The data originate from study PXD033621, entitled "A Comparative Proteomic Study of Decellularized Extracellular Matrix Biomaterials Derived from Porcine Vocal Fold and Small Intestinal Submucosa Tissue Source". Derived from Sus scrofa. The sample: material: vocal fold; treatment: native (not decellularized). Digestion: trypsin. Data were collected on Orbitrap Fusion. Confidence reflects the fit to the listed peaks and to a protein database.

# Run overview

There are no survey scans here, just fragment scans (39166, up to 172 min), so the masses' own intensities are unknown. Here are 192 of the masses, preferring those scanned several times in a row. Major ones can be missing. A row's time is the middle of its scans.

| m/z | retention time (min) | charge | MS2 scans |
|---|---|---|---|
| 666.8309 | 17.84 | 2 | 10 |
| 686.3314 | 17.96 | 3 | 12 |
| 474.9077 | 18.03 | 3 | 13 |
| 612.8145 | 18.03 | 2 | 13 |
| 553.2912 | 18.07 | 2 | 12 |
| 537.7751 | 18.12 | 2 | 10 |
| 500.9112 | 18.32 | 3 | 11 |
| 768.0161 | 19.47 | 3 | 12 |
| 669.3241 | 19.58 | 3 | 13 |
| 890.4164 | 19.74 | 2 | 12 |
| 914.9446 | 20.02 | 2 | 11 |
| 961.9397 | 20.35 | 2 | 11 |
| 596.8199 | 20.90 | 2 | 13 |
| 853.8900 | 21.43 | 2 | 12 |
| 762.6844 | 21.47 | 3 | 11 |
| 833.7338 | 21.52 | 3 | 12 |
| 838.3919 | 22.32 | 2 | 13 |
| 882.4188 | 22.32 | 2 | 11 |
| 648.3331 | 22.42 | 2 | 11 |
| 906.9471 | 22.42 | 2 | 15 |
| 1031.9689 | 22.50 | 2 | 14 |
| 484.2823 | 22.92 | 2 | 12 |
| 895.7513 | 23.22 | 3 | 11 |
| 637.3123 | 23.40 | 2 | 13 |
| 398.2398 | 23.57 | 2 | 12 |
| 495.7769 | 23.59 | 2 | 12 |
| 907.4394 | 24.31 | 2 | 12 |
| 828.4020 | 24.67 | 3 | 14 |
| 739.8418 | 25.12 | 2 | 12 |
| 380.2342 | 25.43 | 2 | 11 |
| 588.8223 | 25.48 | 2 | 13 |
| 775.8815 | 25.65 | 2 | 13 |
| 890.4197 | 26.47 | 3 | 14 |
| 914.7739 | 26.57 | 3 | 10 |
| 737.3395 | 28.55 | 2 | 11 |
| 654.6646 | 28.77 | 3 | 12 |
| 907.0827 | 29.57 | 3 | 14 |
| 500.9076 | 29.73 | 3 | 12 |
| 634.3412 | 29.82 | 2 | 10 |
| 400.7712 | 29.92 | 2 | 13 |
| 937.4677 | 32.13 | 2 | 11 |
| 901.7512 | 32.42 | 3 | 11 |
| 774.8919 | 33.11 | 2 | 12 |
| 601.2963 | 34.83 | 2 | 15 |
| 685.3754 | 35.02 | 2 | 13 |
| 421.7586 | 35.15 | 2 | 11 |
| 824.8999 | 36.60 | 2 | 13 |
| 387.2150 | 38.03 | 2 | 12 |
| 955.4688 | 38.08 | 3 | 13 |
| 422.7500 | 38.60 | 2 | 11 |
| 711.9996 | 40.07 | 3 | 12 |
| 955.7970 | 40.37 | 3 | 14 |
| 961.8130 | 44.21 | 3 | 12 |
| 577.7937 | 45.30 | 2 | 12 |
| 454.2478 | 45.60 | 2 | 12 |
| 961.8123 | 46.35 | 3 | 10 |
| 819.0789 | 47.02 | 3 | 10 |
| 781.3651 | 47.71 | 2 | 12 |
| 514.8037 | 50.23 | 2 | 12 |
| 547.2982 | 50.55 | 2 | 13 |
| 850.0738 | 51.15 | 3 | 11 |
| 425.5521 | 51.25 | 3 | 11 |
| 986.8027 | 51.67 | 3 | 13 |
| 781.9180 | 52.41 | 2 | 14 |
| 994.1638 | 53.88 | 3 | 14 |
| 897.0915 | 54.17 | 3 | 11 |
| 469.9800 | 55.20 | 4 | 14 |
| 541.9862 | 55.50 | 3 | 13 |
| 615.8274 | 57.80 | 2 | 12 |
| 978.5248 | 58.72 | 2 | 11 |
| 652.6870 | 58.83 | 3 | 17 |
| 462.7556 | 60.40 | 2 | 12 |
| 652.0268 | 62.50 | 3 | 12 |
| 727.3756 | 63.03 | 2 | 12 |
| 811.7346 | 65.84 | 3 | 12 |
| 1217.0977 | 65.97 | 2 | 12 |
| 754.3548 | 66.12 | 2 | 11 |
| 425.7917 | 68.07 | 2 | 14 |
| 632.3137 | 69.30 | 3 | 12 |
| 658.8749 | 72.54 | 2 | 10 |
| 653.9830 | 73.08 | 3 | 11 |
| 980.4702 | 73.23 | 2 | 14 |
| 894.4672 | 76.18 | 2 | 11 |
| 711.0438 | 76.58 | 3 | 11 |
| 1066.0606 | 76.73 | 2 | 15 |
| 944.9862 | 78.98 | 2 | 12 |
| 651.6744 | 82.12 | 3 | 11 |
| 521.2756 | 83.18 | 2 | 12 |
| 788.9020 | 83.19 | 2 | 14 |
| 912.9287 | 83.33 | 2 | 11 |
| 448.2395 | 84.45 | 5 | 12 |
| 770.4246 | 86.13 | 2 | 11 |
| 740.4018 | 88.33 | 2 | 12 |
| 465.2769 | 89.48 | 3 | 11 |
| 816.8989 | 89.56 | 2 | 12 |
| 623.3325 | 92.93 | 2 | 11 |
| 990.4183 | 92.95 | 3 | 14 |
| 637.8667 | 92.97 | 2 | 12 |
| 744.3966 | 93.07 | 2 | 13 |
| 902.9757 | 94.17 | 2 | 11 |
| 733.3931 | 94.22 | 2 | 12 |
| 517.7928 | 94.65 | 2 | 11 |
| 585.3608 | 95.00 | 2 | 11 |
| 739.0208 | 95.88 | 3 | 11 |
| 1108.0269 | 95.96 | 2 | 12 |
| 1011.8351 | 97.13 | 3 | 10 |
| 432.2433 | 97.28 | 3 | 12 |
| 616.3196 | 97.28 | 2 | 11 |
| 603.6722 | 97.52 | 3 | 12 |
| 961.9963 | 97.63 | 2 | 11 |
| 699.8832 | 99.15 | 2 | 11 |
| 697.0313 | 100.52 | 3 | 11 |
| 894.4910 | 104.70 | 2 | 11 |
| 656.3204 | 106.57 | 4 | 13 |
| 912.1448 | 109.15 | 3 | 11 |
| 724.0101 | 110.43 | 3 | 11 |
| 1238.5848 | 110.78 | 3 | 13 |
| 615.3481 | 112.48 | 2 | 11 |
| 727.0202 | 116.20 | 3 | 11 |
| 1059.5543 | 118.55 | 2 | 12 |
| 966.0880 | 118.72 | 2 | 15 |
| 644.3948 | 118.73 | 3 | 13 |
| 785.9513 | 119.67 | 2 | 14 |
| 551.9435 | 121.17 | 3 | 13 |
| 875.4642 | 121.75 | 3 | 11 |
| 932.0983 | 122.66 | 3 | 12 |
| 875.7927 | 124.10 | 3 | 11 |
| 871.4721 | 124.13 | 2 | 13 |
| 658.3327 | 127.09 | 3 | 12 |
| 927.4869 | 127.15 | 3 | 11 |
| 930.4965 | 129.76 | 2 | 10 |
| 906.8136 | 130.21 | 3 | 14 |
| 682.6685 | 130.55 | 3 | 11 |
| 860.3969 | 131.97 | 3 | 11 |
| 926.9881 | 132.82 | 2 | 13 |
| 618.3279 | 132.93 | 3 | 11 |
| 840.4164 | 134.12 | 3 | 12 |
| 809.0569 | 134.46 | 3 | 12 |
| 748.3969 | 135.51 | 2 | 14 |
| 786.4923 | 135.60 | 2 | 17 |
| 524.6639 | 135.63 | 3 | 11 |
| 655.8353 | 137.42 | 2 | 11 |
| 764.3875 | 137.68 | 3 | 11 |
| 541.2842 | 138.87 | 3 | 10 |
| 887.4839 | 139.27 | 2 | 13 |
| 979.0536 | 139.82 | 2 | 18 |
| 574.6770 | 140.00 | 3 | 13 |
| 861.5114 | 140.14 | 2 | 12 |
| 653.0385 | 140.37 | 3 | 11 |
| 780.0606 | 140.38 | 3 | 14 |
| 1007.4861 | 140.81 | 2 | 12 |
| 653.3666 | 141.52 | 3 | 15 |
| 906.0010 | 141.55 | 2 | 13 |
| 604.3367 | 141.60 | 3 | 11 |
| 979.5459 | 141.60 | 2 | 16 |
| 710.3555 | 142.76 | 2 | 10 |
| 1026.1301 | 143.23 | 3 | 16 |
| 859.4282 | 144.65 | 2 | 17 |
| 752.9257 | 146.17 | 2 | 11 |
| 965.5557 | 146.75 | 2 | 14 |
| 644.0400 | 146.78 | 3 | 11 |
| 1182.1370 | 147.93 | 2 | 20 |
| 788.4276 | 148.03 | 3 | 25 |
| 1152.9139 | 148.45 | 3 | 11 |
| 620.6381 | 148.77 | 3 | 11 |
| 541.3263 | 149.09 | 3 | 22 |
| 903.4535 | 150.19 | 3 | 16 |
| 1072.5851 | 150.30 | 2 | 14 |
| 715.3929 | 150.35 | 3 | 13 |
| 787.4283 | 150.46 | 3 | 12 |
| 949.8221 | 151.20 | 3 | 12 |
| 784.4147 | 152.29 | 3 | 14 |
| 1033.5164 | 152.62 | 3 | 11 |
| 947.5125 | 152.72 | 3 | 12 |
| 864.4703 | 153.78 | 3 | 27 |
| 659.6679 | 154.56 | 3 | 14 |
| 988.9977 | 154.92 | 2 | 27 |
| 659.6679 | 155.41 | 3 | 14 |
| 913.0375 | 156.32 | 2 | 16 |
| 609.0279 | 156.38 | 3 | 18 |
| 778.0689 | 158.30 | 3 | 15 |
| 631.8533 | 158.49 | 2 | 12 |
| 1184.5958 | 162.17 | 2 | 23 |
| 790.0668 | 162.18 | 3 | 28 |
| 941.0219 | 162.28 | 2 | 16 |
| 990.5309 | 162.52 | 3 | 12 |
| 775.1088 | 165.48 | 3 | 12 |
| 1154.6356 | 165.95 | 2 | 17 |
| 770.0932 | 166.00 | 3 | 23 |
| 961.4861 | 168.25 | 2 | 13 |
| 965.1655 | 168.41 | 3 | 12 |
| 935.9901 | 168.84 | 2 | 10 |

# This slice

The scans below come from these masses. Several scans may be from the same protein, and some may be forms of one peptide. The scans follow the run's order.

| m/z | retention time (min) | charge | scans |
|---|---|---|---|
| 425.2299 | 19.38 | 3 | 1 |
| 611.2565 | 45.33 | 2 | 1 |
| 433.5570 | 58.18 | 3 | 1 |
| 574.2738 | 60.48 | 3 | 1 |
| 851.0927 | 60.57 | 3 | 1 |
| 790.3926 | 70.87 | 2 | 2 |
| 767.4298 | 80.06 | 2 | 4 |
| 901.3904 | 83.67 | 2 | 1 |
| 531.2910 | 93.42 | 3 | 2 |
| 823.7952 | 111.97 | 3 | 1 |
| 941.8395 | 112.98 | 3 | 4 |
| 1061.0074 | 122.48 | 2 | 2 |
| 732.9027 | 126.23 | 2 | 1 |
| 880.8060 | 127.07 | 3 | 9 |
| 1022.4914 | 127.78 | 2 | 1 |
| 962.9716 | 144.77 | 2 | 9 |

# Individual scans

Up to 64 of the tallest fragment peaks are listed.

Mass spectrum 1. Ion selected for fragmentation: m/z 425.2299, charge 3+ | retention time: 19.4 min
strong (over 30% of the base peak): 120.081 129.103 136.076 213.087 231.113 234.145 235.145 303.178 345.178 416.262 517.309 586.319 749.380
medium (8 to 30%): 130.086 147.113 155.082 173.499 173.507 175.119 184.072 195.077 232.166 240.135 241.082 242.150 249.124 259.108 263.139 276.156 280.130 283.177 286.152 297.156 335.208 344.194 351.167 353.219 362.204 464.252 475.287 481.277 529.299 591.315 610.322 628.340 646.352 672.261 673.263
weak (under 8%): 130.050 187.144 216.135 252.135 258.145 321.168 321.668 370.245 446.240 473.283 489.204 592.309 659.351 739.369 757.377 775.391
Peak identities: 175.12 y1 +R, 303.18 y2 +Q, 416.26 y3 +L, 517.31 y4 +T, 646.35 y5 +E, 775.39 y6 +E, 258.15 b2 +EK, 757.38 b6, 286.15 y2-NH3, 240.14 b2-H2O, 353.22 b3-H2O, 481.28 b4-H2O, 610.32 b5-H2O, 739.37 b6-H2O, 370.25 int KLQ
Candidates:
1) EKLQEETLQR, 99%

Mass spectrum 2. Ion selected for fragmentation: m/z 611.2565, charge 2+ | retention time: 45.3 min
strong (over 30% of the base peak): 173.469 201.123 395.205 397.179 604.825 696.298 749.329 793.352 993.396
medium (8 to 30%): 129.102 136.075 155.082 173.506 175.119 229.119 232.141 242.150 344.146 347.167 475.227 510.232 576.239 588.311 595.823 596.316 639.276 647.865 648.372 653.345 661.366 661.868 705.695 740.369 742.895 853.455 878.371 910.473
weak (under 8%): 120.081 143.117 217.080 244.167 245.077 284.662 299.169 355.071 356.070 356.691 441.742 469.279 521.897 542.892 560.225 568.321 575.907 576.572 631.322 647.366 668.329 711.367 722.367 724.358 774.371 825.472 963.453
Peak identities: no assignments
Candidates: unassigned

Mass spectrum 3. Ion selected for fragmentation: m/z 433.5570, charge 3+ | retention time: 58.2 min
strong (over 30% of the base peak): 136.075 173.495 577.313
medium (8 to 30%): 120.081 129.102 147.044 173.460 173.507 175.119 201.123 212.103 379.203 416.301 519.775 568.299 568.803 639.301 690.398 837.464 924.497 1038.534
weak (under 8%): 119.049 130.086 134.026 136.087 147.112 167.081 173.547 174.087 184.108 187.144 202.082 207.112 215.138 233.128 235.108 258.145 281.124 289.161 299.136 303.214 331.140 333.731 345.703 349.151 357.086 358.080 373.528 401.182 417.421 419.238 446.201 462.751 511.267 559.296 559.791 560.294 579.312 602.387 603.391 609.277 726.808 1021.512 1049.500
Peak identities: 175.12 y1 +R, 303.21 y2 +K, 416.30 y3 +L, 577.31 y4 +C(cm), 289.16 y4++, 690.40 y5 +I, 345.70 y5++, 837.46 y6 +F, 419.24 y6++, 924.50 y7 +S, 462.75 y7++, 1038.53 y8 +N, 519.78 y8++, 568.30 y9++ +P, 379.20 y9+++, 609.28 b5, 560.29 y4-NH3, 1021.51 y8-NH3, 511.27 y8-NH3++, 559.30 y9-H2O++, 559.79 y9-NH3++, 233.13 a2, 174.09 int NS-CO, 184.11 int PN-CO, 202.08 int NS, 207.11 int SF-CO, 212.10 int PN, 235.11 int SF, 281.12 int PNS-H2O, 299.14 int PNS, 331.14 int NSF-H2O, 349.15 int NSF, 446.20 int PNSF, 120.08 imm F, 136.08 imm Y, 568.80 y9++ M+1
Candidates:
1) YPNSFIC(cm)LKR, 99%

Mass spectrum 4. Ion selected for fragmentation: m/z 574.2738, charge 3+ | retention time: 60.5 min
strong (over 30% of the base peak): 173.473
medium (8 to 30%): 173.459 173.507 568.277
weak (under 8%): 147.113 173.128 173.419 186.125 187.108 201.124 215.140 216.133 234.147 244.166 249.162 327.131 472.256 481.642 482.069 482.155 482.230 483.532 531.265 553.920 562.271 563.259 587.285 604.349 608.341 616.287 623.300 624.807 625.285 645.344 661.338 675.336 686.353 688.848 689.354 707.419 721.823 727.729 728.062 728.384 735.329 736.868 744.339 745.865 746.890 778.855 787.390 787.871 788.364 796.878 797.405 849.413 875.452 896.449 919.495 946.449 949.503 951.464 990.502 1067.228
Peak identities: 147.11 y1 +K, 234.15 y2 +S, 472.26 y4 +TH, 587.29 y5 +D, 686.35 y6 +V, 688.85 y12++, 745.87 y13++ +N, 531.27 y14+++ +T, 744.34 b13++, 216.13 y2-H2O, 623.30 y11-H2O++, 736.87 y13-H2O++, 787.39 y14-H2O++, 787.87 y14-NH3++, 327.13 b3-H2O, 735.33 b13-H2O++, 778.86 b14-H2O++, 568.28 prec-H2O+++, 689.35 y12++ M+1
Candidates:
1) ETNLESLPLVDTHSK + a calcium ion in place of two protons (+37.947 Da) (site open), 90%

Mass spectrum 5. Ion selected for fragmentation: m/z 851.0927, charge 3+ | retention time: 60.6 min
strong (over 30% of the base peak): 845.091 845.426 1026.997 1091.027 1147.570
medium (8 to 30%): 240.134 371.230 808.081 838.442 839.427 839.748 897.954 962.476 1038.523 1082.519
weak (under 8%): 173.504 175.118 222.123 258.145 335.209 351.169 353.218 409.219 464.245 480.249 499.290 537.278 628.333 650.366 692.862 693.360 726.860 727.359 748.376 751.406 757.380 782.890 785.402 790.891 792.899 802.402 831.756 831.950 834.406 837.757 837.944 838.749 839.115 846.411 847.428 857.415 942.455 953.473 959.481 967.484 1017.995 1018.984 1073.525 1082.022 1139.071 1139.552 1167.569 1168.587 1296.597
Relative to scan 1, this peptide measures about 1277.59 Da heavier. Recurring here: scan 1's b2, b6 and y1.
Peak identities: 175.12 y1 +R, 409.22 y3 +SF, 537.28 y4 +Q, 650.37 y5 +L, 751.41 y6 +T, 838.44 y7 +S, 967.48 y8 +E, 1038.52 y9 +A, 1167.57 y10 +E, 1296.60 y11 +E, 726.86 y12++ +R, 790.89 y13++ +Q, 847.43 y14++ +L, 897.95 y15++ +T, 962.48 y16++ +E, 1027.00 y17++ +E, 1091.03 y18++ +Q, 1147.57 y19++ +L, 808.08 y20+++ +K, 258.15 b2 +EK, 371.23 b3 +L, 499.29 b4 +Q, 628.33 b5 +E, 757.38 b6 +E, 692.86 b11++, 792.90 b13++ +EA, 857.42 b14++ +E, 953.47 y16-H2O++, 1018.00 y17-H2O++, 1082.02 y18-H2O++, 1139.07 y19-NH3++, 240.13 b2-H2O, 353.22 b3-H2O, 748.38 b12-H2O++, 942.46 b16-H2O++, 845.09 prec-H2O+++, 845.43 prec-NH3+++, 693.36 b11++ M+1, 727.36 y12++ M+1
Candidates:
1) EKLQEETLQREEAESTLQSFR, 99%

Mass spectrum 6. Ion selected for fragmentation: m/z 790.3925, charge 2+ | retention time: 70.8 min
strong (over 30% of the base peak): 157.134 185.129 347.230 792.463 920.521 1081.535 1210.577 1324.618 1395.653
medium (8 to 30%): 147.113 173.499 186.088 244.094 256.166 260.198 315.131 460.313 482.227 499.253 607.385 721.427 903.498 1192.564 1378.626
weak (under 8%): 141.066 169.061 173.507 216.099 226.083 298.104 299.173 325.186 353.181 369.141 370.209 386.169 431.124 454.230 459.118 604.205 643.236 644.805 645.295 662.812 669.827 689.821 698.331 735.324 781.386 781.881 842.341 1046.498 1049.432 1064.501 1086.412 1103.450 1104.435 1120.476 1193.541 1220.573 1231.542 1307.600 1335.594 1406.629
Peak identities: 147.11 y1 +K, 260.20 y2 +I, 347.23 y3 +S, 460.31 y4 +I, 607.39 y5 +F, 721.43 y6 +N, 792.46 y7 +A, 920.52 y8 +Q, 1081.54 y9 +C(cm), 1210.58 y10 +E, 1324.62 y11 +N, 662.81 y11++, 1395.65 y12 +A, 698.33 y12++, 185.13 b2 +AI, 256.17 b3 +A, 370.21 b4 +N, 499.25 b5 +E, 1120.48 b10, 903.50 y8-NH3, 1064.50 y9-NH3, 1192.56 y10-H2O, 1193.54 y10-NH3, 1307.60 y11-NH3, 1378.63 y12-NH3, 689.82 y12-NH3++, 353.18 b4-NH3, 482.23 b5-NH3, 643.24 b6-NH3, 842.34 b8-NH3, 1103.45 b10-NH3, 157.13 a2, 781.39 prec-H2O++, 781.88 prec-NH3++, 186.09 int AN, 216.10 int NE-CO, 226.08 int NE-H2O, 244.09 int NE, 299.17 int IAN, 315.13 int ANE
Candidates:
1) AIANEC(cm)QANFISIK, 99%

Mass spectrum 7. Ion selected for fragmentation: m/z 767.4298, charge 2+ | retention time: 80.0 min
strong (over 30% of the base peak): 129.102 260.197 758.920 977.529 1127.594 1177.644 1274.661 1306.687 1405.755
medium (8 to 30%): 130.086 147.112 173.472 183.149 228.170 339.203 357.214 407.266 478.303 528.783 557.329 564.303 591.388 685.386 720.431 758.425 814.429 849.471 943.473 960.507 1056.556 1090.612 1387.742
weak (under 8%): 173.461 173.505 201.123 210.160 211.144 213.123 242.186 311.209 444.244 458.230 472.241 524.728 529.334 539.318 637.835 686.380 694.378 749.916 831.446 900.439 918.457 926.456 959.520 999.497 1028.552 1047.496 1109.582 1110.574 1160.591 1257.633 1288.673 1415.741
Peak identities: 147.11 y1 +K, 260.20 y2 +L, 407.27 y3 +F, 478.30 y4 +A, 591.39 y5 +I, 720.43 y6 +E, 849.47 y7 +E, 977.53 y8 +Q, 1090.61 y9 +L, 1177.64 y10 +S, 1306.69 y11 +E, 1405.76 y12 +V, 228.17 b2 +KV, 357.21 b3 +E, 444.24 b4 +S, 557.33 b5 +L, 685.39 b6 +Q, 814.43 b7 +E, 943.47 b8 +E, 472.24 b8++, 1056.56 b9 +I, 528.78 b9++, 1127.59 b10 +A, 564.30 b10++, 1274.66 b11 +F, 637.84 b11++, 1387.74 b12 +L, 694.38 b12++, 129.10 y1-H2O, 130.09 y1-NH3, 242.19 y2-H2O, 959.52 y8-H2O, 960.51 y8-NH3, 1288.67 y11-H2O, 210.16 b2-H2O, 211.14 b2-NH3, 339.20 b3-H2O, 539.32 b5-H2O, 1109.58 b10-H2O, 1110.57 b10-NH3, 1257.63 b11-NH3, 529.33 a5, 758.43 prec-H2O++, 758.92 prec-NH3++, 201.12 int SL
Candidates:
1) KVESLQEEIAFLK, 99%

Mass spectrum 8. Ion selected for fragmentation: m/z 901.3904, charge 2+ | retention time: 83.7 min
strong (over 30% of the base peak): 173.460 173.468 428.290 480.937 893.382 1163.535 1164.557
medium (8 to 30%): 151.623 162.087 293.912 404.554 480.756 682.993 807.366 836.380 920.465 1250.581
Peak identities: 807.37 y6, 920.47 y7 +L, 1163.54 y10 +GAD, 1250.58 y11 +S
Candidates:
1) MTN(deam)GFSGADLTEIC(cm)QR, 85%

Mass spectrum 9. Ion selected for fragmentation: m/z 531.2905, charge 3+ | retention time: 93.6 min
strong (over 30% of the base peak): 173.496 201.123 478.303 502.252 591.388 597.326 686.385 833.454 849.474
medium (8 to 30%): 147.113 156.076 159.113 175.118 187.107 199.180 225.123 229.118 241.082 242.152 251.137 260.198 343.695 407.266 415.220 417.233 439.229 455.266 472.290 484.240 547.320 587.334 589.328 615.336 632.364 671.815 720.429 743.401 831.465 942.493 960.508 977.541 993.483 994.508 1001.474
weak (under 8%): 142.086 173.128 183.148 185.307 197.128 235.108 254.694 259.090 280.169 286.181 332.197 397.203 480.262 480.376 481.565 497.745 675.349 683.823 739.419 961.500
Relative to scan 7, the neutral mass is about 58.00 Da heavier. Recurring here: scan 7's y1, y2, y3, y4, y5, y6, y7 and y8. Moved by the same mass: scan 7's b2 to 286.18, b3 to 415.22, b4 to 502.25, b5 to 615.34, b6 to 743.40.
Peak identities: 147.11 y1 +K, 260.20 y2 +L, 407.27 y3 +F, 478.30 y4 +A, 591.39 y5 +I, 720.43 y6 +E, 849.47 y7 +E, 977.54 y8 +Q, 589.33 y10++ +SL, 286.18 b2 +K(cm)V, 415.22 b3 +E, 502.25 b4 +S, 615.34 b5 +L, 743.40 b6 +Q, 1001.47 b8 +EE, 831.47 y7-H2O, 960.51 y8-NH3, 480.26 y8-H2O++, 484.24 b4-H2O, 597.33 b5-H2O, 159.11 a1, 173.13 int SL-CO, 201.12 int SL, 229.12 int VE, 242.15 int LQ, 332.20 int IAF
Candidates:
1) K(cm)VESLQEEIAFLK, 75%

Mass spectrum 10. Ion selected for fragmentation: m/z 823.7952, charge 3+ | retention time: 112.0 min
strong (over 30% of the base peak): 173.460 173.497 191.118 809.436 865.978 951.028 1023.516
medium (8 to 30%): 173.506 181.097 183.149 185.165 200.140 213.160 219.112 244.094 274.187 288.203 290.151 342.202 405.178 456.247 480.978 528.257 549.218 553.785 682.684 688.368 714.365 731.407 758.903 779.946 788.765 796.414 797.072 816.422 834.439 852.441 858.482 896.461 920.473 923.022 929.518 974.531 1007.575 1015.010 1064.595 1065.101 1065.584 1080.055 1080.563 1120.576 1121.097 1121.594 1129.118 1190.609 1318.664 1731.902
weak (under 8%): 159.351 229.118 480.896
Peak identities: 288.20 y2 +LR, 974.53 y8, 1121.59 y9 +F, 758.90 y13++, 809.44 y14++ +T, 865.98 y15++ +L, 951.03 y17++ +GI, 1007.58 y18++ +L, 1064.60 y19++ +N, 1129.12 y20++ +E, 213.16 b2 +IV, 342.20 b3 +E, 456.25 b4 +N, 185.17 a2, 1065.10 y19++ M+1
Candidates:
1) IVENLGILTGPQLFSLNKDELR, 90%

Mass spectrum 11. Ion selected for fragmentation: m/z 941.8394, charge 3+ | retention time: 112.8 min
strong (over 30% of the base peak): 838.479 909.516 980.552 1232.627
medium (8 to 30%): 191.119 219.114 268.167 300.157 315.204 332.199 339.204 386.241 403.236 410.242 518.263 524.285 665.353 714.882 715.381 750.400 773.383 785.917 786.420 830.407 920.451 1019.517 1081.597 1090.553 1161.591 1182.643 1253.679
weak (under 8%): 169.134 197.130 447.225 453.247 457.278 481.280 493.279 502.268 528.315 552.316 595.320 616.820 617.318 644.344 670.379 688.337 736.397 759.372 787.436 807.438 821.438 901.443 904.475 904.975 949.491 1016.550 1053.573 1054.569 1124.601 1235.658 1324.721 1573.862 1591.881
Peak identities: 315.20 y3 +PAK, 386.24 y4 +A, 457.28 y5 +A, 528.32 y6 +A, 670.38 y8 +AA, 838.48 y10 +PA, 909.52 y11 +A, 980.55 y12 +A, 1081.60 y13 +T, 1182.64 y14 +T, 1253.68 y15 +A, 1324.72 y16 +A, 1591.88 y19 +PVA, 219.11 b2 +AF, 332.20 b3 +L, 403.24 b4 +A, 518.26 b5 +D, 773.38 b8 +PSA, 920.45 b9 +F, 1019.52 b10 +V, 1090.55 b11 +A, 1161.59 b12 +A, 1232.63 b13 +A, 821.44 y10-NH3, 1235.66 y15-H2O, 1573.86 y19-H2O, 787.44 y19-H2O++, 191.12 a2, 169.13 int PV-CO, 197.13 int PV, 268.17 int APV, 300.16 int LAD, 339.20 int AAPV, 410.24 int PVAAA, 447.23 int FLAD, 453.25 int PAAAAA, 502.27 int PSAFV
Candidates:
1) AFLADPSAFVAAAPVAAATTAAPAAAAAAPAK, 99%

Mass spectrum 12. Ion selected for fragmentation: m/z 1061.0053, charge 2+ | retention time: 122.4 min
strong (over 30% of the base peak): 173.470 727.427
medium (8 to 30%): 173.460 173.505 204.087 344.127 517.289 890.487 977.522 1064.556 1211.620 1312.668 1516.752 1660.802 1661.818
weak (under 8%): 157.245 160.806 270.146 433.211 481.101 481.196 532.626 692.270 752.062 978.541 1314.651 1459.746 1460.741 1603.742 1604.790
Peak identities: 517.29 y4, 727.43 y6 +PI, 890.49 y7 +Y, 977.52 y8 +S, 1064.56 y9 +S, 1211.62 y10 +F, 1312.67 y11 +T, 1459.75 y12 +F, 1516.75 y13 +G, 1660.80 y15 +GS, 344.13 b3-H2O, 1460.74 y12 M+1, 1661.82 y15 M+1
Candidates:
1) LSC(cm)VGSGFTFSSYPIGWVR, 99%

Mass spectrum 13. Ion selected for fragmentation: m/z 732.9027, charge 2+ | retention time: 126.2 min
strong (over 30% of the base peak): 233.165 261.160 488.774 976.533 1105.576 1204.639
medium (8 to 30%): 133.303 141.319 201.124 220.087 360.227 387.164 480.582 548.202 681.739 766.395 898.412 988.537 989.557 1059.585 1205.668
Peak identities: 766.40 y6, 976.53 y8 +PL, 488.77 y8++, 1105.58 y9 +E, 1204.64 y10 +V, 261.16 b2 +LF, 360.23 b3 +V, 233.17 a2
Candidates:
1) LFVEPLEEFLTK, 90%

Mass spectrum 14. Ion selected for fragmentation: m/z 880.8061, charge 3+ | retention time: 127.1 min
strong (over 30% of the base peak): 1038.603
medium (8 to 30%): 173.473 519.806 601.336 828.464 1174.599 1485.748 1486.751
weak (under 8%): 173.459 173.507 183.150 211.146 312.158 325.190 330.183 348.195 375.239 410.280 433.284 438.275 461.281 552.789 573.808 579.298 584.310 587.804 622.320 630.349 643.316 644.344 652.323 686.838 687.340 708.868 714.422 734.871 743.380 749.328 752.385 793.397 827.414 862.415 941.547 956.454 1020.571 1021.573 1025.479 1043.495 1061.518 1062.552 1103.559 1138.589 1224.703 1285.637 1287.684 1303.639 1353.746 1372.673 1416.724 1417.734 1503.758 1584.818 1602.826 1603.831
Peak identities: 375.24 y3 +SLR, 601.34 y5 +PE, 714.42 y6 +L, 828.46 y7 +N, 941.55 y8 +L, 1038.60 y9 +P, 519.81 y9++, 1224.70 y11 +SV, 1353.75 y12 +E, 348.20 b3 +LSF, 461.28 b4 +L, 1103.56 b9, 1174.60 b10 +A, 587.80 b10++, 1287.68 b11 +L, 644.34 b11++, 1416.72 b12 +E, 708.87 b12++, 1503.76 b13 +S, 752.39 b13++, 1602.83 b14 +V, 584.31 y5-NH3, 1021.57 y9-NH3, 330.18 b3-H2O, 1485.75 b13-H2O, 743.38 b13-H2O++, 1584.82 b14-H2O, 793.40 b14-NH3++, 433.28 a4, 183.15 int PL-CO, 211.15 int PL, 325.19 int PLN, 438.28 int PLNL, 1417.73 b12 M+1, 1486.75 b13-H2O M+1, 1603.83 b14 M+1
Candidates:
1) LSFLYLDHNALESVPLNLPESLR, 99%

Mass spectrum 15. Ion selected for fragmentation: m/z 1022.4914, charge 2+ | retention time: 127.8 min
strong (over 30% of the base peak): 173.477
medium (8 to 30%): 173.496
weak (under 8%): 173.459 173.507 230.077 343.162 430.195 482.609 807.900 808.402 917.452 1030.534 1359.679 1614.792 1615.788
Peak identities: 917.45 y7, 1030.53 y8 +I, 1359.68 y12, 1614.79 y15 +PAS, 807.90 y15++, 230.08 b2 +ND, 343.16 b3 +L, 430.20 b4 +S, 808.40 y15++ M+1, 1615.79 y15 M+1
Candidates:
1) NDLSPASSGNAIYDFFIGR, 90%

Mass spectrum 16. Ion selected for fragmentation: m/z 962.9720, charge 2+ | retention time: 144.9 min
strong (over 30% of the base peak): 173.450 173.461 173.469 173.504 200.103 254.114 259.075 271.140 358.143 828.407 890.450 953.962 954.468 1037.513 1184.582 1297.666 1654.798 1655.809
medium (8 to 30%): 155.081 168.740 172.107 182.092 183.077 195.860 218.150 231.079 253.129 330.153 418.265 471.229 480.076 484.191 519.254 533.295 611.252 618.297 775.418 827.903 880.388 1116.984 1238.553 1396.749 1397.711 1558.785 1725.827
Peak identities: 218.15 y2 +AK, 418.27 y4 +SI, 533.30 y5 +D, 775.42 y7 +EL, 890.45 y8 +D, 1037.51 y9 +F, 519.25 y9++, 1184.58 y10 +F, 1297.67 y11 +L, 1396.75 y12 +V, 1654.80 y14 +PC(cm), 827.90 y14++, 1725.83 y15 +A, 200.10 b2 +QA, 271.14 b3 +A, 182.09 b2-H2O, 183.08 b2-NH3, 253.13 b3-H2O, 254.11 b3-NH3, 611.25 b6-NH3, 172.11 a2, 953.96 prec-H2O++, 954.47 prec-NH3++, 231.08 int PC(cm)-CO, 259.08 int PC(cm), 358.14 int PC(cm)V, 471.23 int PC(cm)VL, 618.30 int PC(cm)VLF, 828.41 y14++ M+1, 1655.81 y14 M+1
Candidates:
1) QAAPC(cm)VLFFDELDSIAK, 99%

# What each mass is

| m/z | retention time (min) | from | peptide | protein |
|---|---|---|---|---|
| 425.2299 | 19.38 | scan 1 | EKLQEETLQR | VIM |
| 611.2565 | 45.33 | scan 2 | unknown | - |
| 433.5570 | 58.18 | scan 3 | YPNSFIC(cm)LKR | OGN |
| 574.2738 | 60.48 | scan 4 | ETNLESLPLVDTHSK plus a calcium ion in place of two protons (+37.947 Da), site not determined | VIM |
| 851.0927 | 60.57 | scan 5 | EKLQEETLQREEAESTLQSFR | VIM |
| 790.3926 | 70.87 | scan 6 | AIANEC(cm)QANFISIK | VCP |
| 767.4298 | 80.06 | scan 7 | KVESLQEEIAFLK | VIM |
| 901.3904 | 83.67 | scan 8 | MTN(deam)GFSGADLTEIC(cm)QR | VCP |
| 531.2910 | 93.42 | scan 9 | K(cm)VESLQEEIAFLK (uncertain) | VIM, if the peptide is right |
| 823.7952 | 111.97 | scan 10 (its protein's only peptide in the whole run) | IVENLGILTGPQLFSLNKDELR | EPS8L2 (rests on one peptide) |
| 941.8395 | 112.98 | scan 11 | AFLADPSAFVAAAPVAAATTAAPAAAAAAPAK | RPLP0 |
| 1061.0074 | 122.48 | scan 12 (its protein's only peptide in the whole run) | LSC(cm)VGSGFTFSSYPIGWVR | Ig-like domain-containing protein (A0A286ZSX6) (rests on one peptide) |
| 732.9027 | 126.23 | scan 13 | LFVEPLEEFLTK | Conserved oligomeric Golgi complex subunit 3 (A0A8D0QS03) |
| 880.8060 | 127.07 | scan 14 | LSFLYLDHNALESVPLNLPESLR | OGN |
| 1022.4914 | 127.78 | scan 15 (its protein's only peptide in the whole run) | NDLSPASSGNAIYDFFIGR | Delta(14)-sterol reductase LBR (A0A8D1YCS2) (rests on one peptide) |
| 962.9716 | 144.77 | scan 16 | QAAPC(cm)VLFFDELDSIAK | VCP |

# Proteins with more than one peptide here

- Scans 1, 4, 5 and 7: 4 peptides of Vimentin (VIM, P02543). These scans cover residues 187-207, 223-235 and 425-439 of its 466 residues. Scan 9 may belong here too.
- Scans 3 and 14: 2 peptides of Mimecan (OGN, A0A8D0X3E2). These scans cover residues 215-237 and 282-291 of its 298 residues.
- Scans 6, 8 and 16: 3 peptides of Transitional endoplasmic reticulum ATPase (VCP, P03974). These scans cover residues 530-543, 568-584 and 678-693 of its 806 residues.